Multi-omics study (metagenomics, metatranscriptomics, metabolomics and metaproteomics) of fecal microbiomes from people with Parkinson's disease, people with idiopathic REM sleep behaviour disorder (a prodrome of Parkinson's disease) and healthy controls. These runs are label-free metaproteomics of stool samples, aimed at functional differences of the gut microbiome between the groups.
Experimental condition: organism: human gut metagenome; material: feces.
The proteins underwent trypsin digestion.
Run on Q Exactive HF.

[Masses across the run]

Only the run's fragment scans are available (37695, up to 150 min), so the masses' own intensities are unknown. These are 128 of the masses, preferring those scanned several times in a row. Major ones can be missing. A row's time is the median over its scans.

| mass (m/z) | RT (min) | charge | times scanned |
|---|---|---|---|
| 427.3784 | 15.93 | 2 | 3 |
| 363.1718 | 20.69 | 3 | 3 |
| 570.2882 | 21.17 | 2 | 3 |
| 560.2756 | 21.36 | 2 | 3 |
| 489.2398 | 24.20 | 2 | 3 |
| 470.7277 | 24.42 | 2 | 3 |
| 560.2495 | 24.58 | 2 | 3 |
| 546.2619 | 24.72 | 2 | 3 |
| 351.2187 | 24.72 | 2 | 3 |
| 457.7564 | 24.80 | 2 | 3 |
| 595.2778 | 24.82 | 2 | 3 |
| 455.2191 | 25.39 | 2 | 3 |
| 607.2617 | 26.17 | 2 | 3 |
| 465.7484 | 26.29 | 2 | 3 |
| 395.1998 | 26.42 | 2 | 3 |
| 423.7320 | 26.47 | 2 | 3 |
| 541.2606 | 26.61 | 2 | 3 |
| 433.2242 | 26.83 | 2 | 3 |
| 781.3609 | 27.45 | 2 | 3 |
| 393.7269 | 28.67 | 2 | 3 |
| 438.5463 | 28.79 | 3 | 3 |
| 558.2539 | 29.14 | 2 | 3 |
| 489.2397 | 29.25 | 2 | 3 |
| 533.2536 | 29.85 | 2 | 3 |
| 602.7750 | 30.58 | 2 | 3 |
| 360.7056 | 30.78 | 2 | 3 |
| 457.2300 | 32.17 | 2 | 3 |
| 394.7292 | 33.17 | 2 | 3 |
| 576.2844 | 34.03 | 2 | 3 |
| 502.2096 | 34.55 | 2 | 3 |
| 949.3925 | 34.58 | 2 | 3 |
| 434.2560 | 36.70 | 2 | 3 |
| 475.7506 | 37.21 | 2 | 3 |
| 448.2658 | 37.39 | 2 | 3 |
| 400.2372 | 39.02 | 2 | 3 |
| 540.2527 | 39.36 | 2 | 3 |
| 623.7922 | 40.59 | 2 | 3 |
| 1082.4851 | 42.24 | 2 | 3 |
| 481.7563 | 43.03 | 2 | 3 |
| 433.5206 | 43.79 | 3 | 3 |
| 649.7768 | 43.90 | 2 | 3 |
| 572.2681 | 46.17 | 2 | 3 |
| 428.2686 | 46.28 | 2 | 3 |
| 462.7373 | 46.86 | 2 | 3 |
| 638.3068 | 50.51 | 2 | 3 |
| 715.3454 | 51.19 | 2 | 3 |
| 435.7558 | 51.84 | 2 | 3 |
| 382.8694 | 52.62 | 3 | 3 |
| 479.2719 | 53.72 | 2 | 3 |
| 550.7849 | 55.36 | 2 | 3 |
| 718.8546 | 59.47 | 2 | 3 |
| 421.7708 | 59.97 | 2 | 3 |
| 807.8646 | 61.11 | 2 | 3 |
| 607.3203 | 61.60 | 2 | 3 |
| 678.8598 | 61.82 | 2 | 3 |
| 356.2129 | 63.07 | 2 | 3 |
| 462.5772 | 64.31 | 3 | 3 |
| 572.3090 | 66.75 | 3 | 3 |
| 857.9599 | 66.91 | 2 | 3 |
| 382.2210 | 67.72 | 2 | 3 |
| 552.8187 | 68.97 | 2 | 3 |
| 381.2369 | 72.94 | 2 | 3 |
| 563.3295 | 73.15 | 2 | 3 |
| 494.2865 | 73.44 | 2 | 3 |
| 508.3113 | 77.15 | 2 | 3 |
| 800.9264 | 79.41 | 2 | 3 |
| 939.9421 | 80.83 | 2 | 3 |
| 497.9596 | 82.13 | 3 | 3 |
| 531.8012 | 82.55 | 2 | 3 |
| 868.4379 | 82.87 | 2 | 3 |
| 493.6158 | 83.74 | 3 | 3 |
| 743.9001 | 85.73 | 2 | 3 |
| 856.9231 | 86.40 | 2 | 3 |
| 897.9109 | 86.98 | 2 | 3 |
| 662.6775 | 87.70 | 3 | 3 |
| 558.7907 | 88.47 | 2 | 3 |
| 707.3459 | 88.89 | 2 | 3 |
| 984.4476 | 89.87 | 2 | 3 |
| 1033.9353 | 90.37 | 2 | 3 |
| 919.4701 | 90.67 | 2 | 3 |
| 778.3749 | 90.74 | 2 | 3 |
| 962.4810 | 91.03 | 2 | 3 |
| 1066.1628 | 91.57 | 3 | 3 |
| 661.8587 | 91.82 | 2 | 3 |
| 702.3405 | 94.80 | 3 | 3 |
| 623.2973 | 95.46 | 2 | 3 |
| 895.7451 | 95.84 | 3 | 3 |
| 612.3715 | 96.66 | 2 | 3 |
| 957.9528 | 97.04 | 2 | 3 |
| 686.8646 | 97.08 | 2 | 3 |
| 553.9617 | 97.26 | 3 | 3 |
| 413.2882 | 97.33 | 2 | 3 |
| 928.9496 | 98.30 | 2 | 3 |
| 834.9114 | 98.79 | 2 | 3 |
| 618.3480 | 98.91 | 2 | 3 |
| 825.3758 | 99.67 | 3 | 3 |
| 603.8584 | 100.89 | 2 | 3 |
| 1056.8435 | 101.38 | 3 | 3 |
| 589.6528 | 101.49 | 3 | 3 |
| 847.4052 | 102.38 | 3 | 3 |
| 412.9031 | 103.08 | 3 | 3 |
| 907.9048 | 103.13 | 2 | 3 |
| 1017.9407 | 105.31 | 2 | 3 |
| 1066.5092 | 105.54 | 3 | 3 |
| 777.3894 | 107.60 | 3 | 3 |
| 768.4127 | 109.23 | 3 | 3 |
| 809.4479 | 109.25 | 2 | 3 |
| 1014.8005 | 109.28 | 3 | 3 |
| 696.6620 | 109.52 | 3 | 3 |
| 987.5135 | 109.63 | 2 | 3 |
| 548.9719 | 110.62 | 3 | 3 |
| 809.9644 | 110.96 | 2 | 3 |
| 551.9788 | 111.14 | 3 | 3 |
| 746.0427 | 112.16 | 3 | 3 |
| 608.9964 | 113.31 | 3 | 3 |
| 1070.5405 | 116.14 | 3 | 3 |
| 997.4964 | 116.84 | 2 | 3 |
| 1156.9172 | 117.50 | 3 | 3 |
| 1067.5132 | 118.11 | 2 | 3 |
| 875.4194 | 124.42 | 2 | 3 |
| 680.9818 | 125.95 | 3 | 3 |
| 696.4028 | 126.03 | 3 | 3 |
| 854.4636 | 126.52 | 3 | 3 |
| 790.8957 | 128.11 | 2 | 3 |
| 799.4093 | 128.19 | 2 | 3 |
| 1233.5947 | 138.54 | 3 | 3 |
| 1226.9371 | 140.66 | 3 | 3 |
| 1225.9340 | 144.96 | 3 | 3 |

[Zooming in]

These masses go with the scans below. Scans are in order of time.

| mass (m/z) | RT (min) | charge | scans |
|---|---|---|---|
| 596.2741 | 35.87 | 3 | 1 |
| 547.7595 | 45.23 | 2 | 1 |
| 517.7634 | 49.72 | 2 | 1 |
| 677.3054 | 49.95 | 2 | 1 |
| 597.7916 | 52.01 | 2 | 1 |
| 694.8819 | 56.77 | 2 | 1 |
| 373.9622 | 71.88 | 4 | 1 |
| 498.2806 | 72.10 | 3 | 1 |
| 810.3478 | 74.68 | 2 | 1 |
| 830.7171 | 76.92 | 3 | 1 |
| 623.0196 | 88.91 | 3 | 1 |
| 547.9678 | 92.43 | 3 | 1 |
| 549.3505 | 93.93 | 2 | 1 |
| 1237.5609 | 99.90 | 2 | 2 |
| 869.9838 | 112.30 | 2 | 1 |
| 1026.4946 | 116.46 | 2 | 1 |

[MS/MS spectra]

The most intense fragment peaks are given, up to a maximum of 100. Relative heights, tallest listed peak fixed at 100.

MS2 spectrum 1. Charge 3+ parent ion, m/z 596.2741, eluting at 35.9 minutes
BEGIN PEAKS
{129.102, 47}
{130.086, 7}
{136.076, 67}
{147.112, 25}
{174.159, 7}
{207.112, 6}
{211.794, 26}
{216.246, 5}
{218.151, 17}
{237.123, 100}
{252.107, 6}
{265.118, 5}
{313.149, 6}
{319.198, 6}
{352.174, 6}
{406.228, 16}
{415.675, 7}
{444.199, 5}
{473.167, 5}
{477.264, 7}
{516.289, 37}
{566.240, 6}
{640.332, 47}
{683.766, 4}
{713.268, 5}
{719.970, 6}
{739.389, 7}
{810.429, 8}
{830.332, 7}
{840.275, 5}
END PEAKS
Explained peaks:
147.112,y_1 +K
218.151,y_2 +A
319.198,y_3 +T
406.228,y_4 +S
477.264,y_5 +A
640.332,y_6 +Y
739.389,y_7 +V
810.429,y_8 +A
265.118,b_2 +TY
830.332,b_8
415.675,b_8^2+
129.102,y_1-H2O
130.086,y_1-NH3
237.123,a_2
252.107,internal GGH
136.076,Y immonium
Potential peptides:
#1 TYGGHGEQM(ox)AVYASTAK: very strong

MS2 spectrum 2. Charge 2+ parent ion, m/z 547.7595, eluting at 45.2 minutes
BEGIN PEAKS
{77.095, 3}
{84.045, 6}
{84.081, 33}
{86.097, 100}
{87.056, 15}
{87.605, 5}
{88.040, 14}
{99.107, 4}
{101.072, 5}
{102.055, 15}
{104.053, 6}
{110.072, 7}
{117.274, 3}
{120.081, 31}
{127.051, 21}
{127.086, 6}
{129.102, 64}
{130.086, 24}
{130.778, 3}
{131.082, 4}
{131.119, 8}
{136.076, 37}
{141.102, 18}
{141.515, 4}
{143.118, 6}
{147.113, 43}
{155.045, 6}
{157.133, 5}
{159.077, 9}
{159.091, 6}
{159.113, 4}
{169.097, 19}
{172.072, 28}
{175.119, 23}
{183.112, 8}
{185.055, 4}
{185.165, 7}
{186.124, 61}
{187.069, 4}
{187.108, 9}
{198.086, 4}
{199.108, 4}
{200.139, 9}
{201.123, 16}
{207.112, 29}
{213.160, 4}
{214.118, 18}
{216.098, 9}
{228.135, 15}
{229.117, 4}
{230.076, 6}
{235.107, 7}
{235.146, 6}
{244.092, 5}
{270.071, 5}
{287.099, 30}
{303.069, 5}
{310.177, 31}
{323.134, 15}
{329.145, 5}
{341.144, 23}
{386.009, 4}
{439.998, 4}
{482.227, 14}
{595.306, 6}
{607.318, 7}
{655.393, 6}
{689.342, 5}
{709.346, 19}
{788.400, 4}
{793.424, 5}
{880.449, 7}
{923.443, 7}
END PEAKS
Explained peaks:
147.113,y_1 +K
310.177,y_2 +Y
482.227,y_4 +GD
595.306,y_5 +L
709.346,y_6 +N
923.443,y_8 +DV
172.072,b_2 +GN
287.099,b_3 +D
129.102,y_1-H2O
130.086,y_1-NH3
155.045,b_2-NH3
270.071,b_3-NH3
329.145,internal NDV
84.081,K-NH3 immonium
86.097,L/I immonium
87.056,N immonium
88.040,D immonium
136.076,Y immonium
Potential peptides:
#1 GNDVNLGDYK: very strong

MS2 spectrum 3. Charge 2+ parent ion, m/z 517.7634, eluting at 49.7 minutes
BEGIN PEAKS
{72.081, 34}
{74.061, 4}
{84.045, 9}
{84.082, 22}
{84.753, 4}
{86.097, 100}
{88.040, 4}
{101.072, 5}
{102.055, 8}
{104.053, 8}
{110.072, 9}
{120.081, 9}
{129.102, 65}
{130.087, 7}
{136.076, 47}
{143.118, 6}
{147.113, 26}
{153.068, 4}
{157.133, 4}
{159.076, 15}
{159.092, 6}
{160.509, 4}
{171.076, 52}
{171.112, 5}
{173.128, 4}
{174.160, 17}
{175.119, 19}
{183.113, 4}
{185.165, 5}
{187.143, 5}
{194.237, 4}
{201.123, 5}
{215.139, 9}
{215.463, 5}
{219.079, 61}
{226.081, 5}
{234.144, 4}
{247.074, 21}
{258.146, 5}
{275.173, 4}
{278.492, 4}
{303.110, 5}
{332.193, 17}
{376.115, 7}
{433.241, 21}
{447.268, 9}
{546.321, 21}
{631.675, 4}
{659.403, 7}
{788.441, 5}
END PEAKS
Explained peaks:
147.113,y_1 +K
275.173,y_2 +Q
332.193,y_3 +G
433.241,y_4 +T
546.321,y_5 +I
659.403,y_6 +I
788.441,y_7 +E
247.074,b_2 +DM
376.115,b_3 +E
129.102,y_1-H2O
130.087,y_1-NH3
258.146,y_2-NH3
88.040,a_1
219.079,a_2
159.076,internal TG
187.143,internal IT-CO
215.139,internal IT
74.061,T immonium
84.045,E-H2O immonium
84.082,K-NH3 immonium
86.097,L/I immonium
101.072,Q immonium
102.055,E immonium
104.053,M immonium
Potential peptides:
#1 DMEIITGQK: weak
#2 DMELITGQK: weak
I/L variants: identical fragment masses.

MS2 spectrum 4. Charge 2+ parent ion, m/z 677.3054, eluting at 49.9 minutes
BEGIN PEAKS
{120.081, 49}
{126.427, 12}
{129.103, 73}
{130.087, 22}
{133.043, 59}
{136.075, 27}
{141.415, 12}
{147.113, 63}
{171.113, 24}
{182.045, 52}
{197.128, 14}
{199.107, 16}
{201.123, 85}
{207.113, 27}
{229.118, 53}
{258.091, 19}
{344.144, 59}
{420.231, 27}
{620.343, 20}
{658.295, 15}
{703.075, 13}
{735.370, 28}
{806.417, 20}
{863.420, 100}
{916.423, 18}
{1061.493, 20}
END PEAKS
Explained peaks:
147.113,y_1 +K
420.231,y_3 +C(cam)I
620.343,y_5 +SL
735.370,y_6 +D
229.118,b_2 +VE
344.144,b_3 +D
129.103,y_1-H2O
130.087,y_1-NH3
1061.493,y_10-CH4SO
201.123,a_2
133.043,C(cam) immonium
Potential peptides:
#1 VEDM(ox)GADSLC(cam)IK: very strong

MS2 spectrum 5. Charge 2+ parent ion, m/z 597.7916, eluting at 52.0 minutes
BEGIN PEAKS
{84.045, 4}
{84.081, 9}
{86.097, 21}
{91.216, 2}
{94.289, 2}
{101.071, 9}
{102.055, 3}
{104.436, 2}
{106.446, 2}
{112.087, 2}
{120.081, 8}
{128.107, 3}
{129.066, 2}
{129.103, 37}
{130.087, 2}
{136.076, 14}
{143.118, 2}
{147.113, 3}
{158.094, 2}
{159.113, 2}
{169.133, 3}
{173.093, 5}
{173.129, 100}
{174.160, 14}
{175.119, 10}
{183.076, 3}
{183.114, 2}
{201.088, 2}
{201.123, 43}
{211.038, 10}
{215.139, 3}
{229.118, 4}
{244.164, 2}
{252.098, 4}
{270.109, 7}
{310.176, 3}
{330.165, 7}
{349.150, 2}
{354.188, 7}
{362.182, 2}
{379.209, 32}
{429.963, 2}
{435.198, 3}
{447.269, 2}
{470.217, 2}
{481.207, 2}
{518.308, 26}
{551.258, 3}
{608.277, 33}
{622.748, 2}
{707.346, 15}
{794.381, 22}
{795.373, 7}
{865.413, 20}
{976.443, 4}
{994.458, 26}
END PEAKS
Explained peaks:
175.119,y_1 +R
379.209,y_3 +FG
551.258,y_5 +GD
608.277,y_6 +G
707.346,y_7 +V
794.381,y_8 +S
865.413,y_9 +A
994.458,y_10 +E
201.123,b_2 +TV
330.165,b_3 +E
158.094,y_1-NH3
362.182,y_3-NH3
976.443,y_10-H2O
183.114,b_2-H2O
173.129,a_2
173.093,internal EA-CO
183.076,internal EA-H2O
201.088,internal EA
229.118,internal VE
84.045,E-H2O immonium
102.055,E immonium
112.087,R-NH3 immonium
120.081,F immonium
Potential peptides:
#1 TVEASVGGDFGR: very strong

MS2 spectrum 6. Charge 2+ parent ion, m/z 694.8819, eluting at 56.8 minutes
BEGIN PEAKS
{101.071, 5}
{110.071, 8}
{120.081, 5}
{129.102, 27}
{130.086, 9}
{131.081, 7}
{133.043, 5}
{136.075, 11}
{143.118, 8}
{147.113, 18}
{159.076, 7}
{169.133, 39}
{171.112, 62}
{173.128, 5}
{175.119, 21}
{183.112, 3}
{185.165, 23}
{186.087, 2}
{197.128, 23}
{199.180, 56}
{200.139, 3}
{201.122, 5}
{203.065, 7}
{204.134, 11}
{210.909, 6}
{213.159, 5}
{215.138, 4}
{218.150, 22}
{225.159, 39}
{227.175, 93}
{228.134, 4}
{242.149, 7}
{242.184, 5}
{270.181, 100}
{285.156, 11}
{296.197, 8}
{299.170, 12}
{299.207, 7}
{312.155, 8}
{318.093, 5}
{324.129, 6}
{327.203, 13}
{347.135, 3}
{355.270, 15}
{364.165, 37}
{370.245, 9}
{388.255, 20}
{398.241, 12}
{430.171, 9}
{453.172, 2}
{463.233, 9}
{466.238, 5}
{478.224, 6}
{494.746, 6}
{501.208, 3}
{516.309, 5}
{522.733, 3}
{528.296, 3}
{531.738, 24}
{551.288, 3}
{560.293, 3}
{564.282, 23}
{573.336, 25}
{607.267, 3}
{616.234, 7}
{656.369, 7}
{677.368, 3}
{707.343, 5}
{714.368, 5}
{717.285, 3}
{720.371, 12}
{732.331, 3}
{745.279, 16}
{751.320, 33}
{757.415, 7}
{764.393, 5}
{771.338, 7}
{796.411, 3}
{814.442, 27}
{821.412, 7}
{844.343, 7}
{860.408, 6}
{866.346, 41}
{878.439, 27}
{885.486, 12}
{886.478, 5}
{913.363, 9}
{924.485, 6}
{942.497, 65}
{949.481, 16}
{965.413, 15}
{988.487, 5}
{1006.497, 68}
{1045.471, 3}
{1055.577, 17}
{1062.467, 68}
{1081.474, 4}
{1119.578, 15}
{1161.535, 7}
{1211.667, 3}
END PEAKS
Explained peaks:
147.113,y_1 +K
218.150,y_2 +A
388.255,y_4 +GI
516.309,y_5 +Q
573.336,y_6 +G
720.371,y_7 +M(ox)
821.412,y_8 +T
878.439,y_9 +G
949.481,y_10 +A
1006.497,y_11 +G
1119.578,y_12 +I
560.293,y_12^2+
270.181,b_3 +VGI
130.086,y_1-NH3
200.139,y_2-H2O
201.122,y_2-NH3
370.245,y_4-H2O
656.369,y_7-CH4SO
757.415,y_8-CH4SO
814.442,y_9-CH4SO
466.238,y_10-H2O^2+
942.497,y_11-CH4SO
988.487,y_11-H2O
494.746,y_11-H2O^2+
1055.577,y_12-CH4SO
528.296,y_12-CH4SO^2+
551.288,y_12-H2O^2+
129.102,a_2
242.184,a_3
186.087,internal GAG
242.149,internal IGA
299.170,internal QGI
101.071,Q immonium
Potential peptides:
#1 VGIIGAGTM(ox)GQGIAK: very strong
Probable co-eluting peptide: YEHADEVSASDDSITVC(cam)GK, charge 3, m/z 694.97; its peaks: y_2 204.134, y_3 364.165, b_3 430.171, y_4 463.233, b_4 501.208, y_5 564.282, b_5 616.234, y_6 677.368, b_6 745.279, y_7 764.393, b_7 844.343, y_10 1081.474

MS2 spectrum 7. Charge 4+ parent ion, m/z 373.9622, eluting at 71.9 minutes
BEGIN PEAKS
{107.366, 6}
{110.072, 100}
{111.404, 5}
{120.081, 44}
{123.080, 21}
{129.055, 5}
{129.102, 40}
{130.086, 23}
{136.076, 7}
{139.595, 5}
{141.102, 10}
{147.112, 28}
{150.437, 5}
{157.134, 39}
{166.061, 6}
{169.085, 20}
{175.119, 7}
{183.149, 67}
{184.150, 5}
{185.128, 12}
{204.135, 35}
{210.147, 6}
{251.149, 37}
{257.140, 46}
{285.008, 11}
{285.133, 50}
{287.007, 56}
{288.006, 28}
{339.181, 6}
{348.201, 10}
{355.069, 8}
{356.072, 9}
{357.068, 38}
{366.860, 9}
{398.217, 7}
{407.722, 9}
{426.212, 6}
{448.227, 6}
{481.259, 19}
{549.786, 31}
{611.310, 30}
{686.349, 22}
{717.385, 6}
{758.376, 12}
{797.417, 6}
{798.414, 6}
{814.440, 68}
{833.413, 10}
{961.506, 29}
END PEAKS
Explained peaks:
147.112,y_1 +K
204.135,y_2 +G
717.385,y_6
814.440,y_7 +P
407.722,y_7^2+
961.506,y_8 +F
481.259,y_8^2+
549.786,y_9^2+ +H
366.860,y_9^3+
185.128,b_2 +IA
129.102,y_1-H2O
130.086,y_1-NH3
797.417,y_7-NH3
157.134,a_2
251.149,internal IH
257.140,internal HF-CO
285.133,internal HF
348.201,internal PIH
398.217,internal IHF
611.310,internal PIRED
110.072,H immonium
120.081,F immonium
Potential peptides:
#1 IAPIHFPIREDGK: weak
#2 IAPLHFPIREDGK: weak
I/L variants: identical fragment masses.

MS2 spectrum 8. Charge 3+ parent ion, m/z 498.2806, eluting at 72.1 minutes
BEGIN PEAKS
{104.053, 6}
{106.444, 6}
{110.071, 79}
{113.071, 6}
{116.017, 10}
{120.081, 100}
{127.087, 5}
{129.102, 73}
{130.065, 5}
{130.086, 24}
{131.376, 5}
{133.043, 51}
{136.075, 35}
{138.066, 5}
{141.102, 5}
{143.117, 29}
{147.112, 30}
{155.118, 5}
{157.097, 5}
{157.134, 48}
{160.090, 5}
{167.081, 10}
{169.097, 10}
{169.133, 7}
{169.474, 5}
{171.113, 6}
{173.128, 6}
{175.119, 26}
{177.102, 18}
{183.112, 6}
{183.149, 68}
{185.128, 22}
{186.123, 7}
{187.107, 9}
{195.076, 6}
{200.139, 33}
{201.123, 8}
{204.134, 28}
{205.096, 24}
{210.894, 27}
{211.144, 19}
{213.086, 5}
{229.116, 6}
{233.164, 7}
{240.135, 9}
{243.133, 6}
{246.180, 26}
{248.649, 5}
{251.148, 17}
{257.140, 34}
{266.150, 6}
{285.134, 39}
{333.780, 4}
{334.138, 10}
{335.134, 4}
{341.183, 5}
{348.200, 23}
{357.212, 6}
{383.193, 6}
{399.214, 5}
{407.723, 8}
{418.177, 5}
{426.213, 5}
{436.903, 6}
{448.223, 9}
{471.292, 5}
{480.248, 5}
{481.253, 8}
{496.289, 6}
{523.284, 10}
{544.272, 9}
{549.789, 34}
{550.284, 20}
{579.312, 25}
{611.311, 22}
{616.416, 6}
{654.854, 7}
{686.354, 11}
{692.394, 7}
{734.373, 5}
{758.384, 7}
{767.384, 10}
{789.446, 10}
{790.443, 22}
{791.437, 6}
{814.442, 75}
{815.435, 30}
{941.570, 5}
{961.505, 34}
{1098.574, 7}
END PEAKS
Explained peaks:
147.112,y_1 +K
204.134,y_2 +G
814.442,y_7
407.723,y_7^2+
961.505,y_8 +F
481.253,y_8^2+
1098.574,y_9 +H
549.789,y_9^2+
654.854,y_11^2+ +PI
436.903,y_11^3+
185.128,b_2 +IA
129.102,y_1-H2O
130.086,y_1-NH3
186.123,y_2-H2O
187.107,y_2-NH3
399.214,y_7-NH3^2+
157.134,a_2
348.200,internal PIH
496.289,internal PIRE
611.311,internal PIRED
110.071,H immonium
120.081,F immonium
Potential peptides:
#1 IAPIHFPIREDGK: weak
#2 IAPLHFPIREDGK: weak
I/L variants: identical fragment masses.

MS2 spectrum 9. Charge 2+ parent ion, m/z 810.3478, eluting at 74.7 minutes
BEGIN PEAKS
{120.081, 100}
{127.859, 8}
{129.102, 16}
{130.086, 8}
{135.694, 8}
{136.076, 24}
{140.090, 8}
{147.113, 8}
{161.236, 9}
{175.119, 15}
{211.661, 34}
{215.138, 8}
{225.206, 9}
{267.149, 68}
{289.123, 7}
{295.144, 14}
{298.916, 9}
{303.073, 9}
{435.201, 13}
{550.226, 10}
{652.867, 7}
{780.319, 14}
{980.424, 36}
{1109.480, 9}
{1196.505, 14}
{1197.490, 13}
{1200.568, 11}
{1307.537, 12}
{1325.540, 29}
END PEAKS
Explained peaks:
175.119,y_1 +R
435.201,y_3 +EM
550.226,y_4 +D
780.319,y_6 +TE
980.424,y_8 +SL
1109.480,y_9 +E
1196.505,y_10 +S
1325.540,y_11 +E
295.144,b_2 +FF
1307.537,y_11-H2O
267.149,a_2
215.138,internal LT
120.081,F immonium
Potential peptides:
#1 FFESESLTEDEMR: very strong

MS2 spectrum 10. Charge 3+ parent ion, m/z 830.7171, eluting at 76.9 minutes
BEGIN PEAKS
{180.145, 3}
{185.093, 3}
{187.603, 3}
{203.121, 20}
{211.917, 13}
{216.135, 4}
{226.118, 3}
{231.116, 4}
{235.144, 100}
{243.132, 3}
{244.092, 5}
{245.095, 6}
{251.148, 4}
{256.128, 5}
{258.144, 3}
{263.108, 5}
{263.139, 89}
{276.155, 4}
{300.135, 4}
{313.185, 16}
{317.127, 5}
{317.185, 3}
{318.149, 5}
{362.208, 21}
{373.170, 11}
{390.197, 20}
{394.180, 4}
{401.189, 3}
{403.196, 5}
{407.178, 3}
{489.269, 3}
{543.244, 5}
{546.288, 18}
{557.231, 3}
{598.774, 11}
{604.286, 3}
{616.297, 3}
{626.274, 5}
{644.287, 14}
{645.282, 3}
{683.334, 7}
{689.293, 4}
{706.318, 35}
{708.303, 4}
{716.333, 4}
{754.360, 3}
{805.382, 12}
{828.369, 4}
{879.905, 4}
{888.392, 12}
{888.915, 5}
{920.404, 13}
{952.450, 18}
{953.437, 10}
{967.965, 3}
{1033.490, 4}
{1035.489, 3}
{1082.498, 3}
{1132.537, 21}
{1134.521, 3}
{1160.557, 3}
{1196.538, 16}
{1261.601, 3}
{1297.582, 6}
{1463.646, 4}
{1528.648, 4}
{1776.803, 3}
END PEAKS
Explained peaks:
276.155,y_2 +EK
390.197,y_3 +N
489.269,y_4 +V
546.288,y_5 +G
706.318,y_6 +C(cam)
805.382,y_7 +V
403.196,y_7^2+
952.450,y_8 +F
1196.538,y_10 +PM(ox)
598.774,y_10^2+
1297.582,y_11 +T
828.369,y_14^2+ +KDD
920.404,y_16^2+ +PS
263.139,b_2 +YV
362.208,b_3 +V
258.144,y_2-H2O
373.170,y_3-NH3
689.293,y_6-NH3
1035.489,y_9-CH4SO
1132.537,y_10-CH4SO
1463.646,y_13-CH4SO
235.144,a_2
185.093,internal PS
203.121,internal VM-CO
216.135,internal SK
231.116,internal VM
244.092,internal NE
245.095,internal PM(ox)
256.128,internal SAP
300.135,internal VMS-H2O
313.185,internal PSK
317.127,internal VC(cam)G
318.149,internal VMS
394.180,internal M(ox)FV
644.287,internal PSKDDT
Potential peptides:
#1 YVVMSAPSKDDTPM(ox)FVC(cam)GVNEK: very strong

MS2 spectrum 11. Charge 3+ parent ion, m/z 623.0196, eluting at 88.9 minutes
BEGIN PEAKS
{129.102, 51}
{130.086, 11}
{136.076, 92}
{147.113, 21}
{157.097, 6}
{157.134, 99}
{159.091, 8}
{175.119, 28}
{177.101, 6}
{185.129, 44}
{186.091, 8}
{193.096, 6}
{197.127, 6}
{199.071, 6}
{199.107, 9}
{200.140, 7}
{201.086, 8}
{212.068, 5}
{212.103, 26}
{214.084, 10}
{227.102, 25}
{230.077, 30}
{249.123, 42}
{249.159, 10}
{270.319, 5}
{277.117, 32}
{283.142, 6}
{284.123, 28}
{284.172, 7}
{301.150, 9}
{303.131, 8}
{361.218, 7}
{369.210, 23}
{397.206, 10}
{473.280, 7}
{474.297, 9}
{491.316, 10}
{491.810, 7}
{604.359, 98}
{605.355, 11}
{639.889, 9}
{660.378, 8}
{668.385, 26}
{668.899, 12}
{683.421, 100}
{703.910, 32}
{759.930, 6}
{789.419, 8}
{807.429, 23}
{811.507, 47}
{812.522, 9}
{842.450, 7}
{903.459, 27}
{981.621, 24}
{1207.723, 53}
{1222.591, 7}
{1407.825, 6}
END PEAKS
Explained peaks:
175.119,y_1 +R
473.280,y_5
683.421,y_7 +PI
811.507,y_8 +K
981.621,y_10 +GI
491.316,y_10^2+
1207.723,y_12 +PE
604.359,y_12^2+
639.889,y_13^2+ +A
668.385,y_14^2+ +G
703.910,y_15^2+ +A
185.129,b_2 +AI
759.930,y_16-NH3^2+
157.134,a_2
199.107,internal PE-CO
201.086,internal EA
227.102,internal PE
249.123,internal FE-CO
277.117,internal FE
284.123,internal PEG
397.206,internal PEGI
Potential peptides:
#1 AIFEAGAPEGIKPIGLGAR: very strong

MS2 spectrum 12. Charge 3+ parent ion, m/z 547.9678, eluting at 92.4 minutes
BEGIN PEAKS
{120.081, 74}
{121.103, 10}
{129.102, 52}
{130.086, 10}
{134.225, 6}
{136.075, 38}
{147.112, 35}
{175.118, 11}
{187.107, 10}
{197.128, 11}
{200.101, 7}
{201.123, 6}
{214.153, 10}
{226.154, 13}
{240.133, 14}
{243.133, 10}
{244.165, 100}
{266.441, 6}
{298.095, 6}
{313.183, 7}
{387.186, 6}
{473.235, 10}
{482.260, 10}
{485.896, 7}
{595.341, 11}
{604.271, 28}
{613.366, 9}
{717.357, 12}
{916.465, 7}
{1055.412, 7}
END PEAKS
Explained peaks:
147.112,y_1 +K
244.165,y_2 +P
473.235,y_4 +ND
604.271,y_5 +M
717.357,y_6 +I
916.465,y_8 +AQ
387.186,b_3 +EKE
129.102,y_1-H2O
130.086,y_1-NH3
226.154,y_2-H2O
240.133,b_2-H2O
482.260,b_4-H2O
595.341,b_5-H2O
200.101,internal AQ
243.133,internal EI
Potential peptides:
#1 EKEILLAQIMNDPK: very strong

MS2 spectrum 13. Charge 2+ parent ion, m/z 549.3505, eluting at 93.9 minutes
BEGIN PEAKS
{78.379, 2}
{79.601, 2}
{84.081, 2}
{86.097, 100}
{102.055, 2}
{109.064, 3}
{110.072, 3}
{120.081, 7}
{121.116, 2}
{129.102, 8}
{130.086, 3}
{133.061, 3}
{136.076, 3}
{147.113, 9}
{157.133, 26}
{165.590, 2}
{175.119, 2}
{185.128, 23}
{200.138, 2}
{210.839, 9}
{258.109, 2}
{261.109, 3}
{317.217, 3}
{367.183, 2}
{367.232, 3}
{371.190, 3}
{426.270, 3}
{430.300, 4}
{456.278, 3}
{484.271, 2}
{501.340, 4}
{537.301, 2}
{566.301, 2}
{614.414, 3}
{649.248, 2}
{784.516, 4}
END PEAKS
Explained peaks:
147.113,y_1 +K
317.217,y_3 +AV
430.300,y_4 +L
501.340,y_5 +A
614.414,y_6 +I
784.516,y_8 +GL
185.128,b_2 +IA
371.190,b_4 +EG
484.271,b_5 +L
129.102,y_1-H2O
130.086,y_1-NH3
157.133,a_2
456.278,a_5
258.109,internal AEG
84.081,K-NH3 immonium
86.097,L/I immonium
102.055,E immonium
Potential peptides:
#1 IAEGLIALAVK: very strong

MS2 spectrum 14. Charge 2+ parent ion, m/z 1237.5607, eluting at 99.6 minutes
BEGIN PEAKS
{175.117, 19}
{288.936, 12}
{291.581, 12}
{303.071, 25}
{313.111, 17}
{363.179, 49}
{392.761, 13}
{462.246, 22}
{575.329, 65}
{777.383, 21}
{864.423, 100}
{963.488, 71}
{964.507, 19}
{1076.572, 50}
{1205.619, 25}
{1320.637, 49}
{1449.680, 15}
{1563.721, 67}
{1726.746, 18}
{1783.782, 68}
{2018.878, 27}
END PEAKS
Explained peaks:
175.117,y_1 +R
363.179,y_3 +GM
462.246,y_4 +V
575.329,y_5 +I
777.383,y_7 +SD
864.423,y_8 +S
963.488,y_9 +V
1076.572,y_10 +I
1205.619,y_11 +E
1320.637,y_12 +D
1449.680,y_13 +E
1563.721,y_14 +N
Potential peptides:
#1 AAANESFGYNEDEIVSSDIVGMR: very strong

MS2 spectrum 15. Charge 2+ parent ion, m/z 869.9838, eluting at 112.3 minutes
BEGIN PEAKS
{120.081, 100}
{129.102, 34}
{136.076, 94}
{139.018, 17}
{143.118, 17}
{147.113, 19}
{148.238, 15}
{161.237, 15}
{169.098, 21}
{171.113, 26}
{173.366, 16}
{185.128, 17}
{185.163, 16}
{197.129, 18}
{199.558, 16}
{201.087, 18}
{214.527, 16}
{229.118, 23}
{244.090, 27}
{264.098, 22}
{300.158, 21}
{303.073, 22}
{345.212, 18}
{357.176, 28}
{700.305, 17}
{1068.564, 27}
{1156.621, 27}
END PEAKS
Explained peaks: no ion series assigned
Potential peptides: no confident match

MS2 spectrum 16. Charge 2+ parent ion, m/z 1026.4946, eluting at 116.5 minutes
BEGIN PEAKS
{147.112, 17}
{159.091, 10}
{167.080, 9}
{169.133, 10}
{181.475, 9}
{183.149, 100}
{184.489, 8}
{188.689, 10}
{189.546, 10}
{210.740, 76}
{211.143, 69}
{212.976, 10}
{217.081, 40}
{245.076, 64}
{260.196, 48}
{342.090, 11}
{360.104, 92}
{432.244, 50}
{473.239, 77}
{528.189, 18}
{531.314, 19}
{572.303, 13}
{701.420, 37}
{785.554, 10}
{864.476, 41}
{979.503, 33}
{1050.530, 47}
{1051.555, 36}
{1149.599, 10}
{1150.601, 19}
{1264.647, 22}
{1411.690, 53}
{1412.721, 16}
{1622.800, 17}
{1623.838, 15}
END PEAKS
Explained peaks:
147.112,y_1 +K
260.196,y_2 +L
432.244,y_4 +GD
531.314,y_5 +V
701.420,y_7 +GL
864.476,y_8 +Y
979.503,y_9 +D
1050.530,y_10 +A
1149.599,y_11 +V
1264.647,y_12 +D
1411.690,y_13 +F
245.076,b_2 +DE
360.104,b_3 +D
528.189,b_5 +AP
342.090,b_3-H2O
217.081,a_2
183.149,internal PI-CO
211.143,internal PI
473.239,internal PIFD
572.303,internal PIFDV
Potential peptides:
#1 DEDAPIFDVADYGLVGDLK: very strong

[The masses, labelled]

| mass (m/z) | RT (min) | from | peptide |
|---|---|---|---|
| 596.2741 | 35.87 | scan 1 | TYGGHGEQM(ox)AVYASTAK |
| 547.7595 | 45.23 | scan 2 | GNDVNLGDYK |
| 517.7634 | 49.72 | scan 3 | DMEIITGQK (I or L uncertain) |
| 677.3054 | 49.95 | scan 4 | VEDM(ox)GADSLC(cam)IK |
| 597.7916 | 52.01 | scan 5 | TVEASVGGDFGR |
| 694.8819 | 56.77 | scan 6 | VGIIGAGTM(ox)GQGIAK |
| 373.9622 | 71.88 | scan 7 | IAPIHFPIREDGK (I or L uncertain) |
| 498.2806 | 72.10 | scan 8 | IAPIHFPIREDGK (I or L uncertain) |
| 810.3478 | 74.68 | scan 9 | FFESESLTEDEMR |
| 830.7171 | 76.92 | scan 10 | YVVMSAPSKDDTPM(ox)FVC(cam)GVNEK |
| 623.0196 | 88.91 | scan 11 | AIFEAGAPEGIKPIGLGAR |
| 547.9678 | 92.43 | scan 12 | EKEILLAQIMNDPK |
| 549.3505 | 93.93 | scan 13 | IAEGLIALAVK |
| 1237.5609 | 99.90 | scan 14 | AAANESFGYNEDEIVSSDIVGMR |
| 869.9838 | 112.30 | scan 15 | unassigned |
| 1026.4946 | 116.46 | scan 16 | DEDAPIFDVADYGLVGDLK |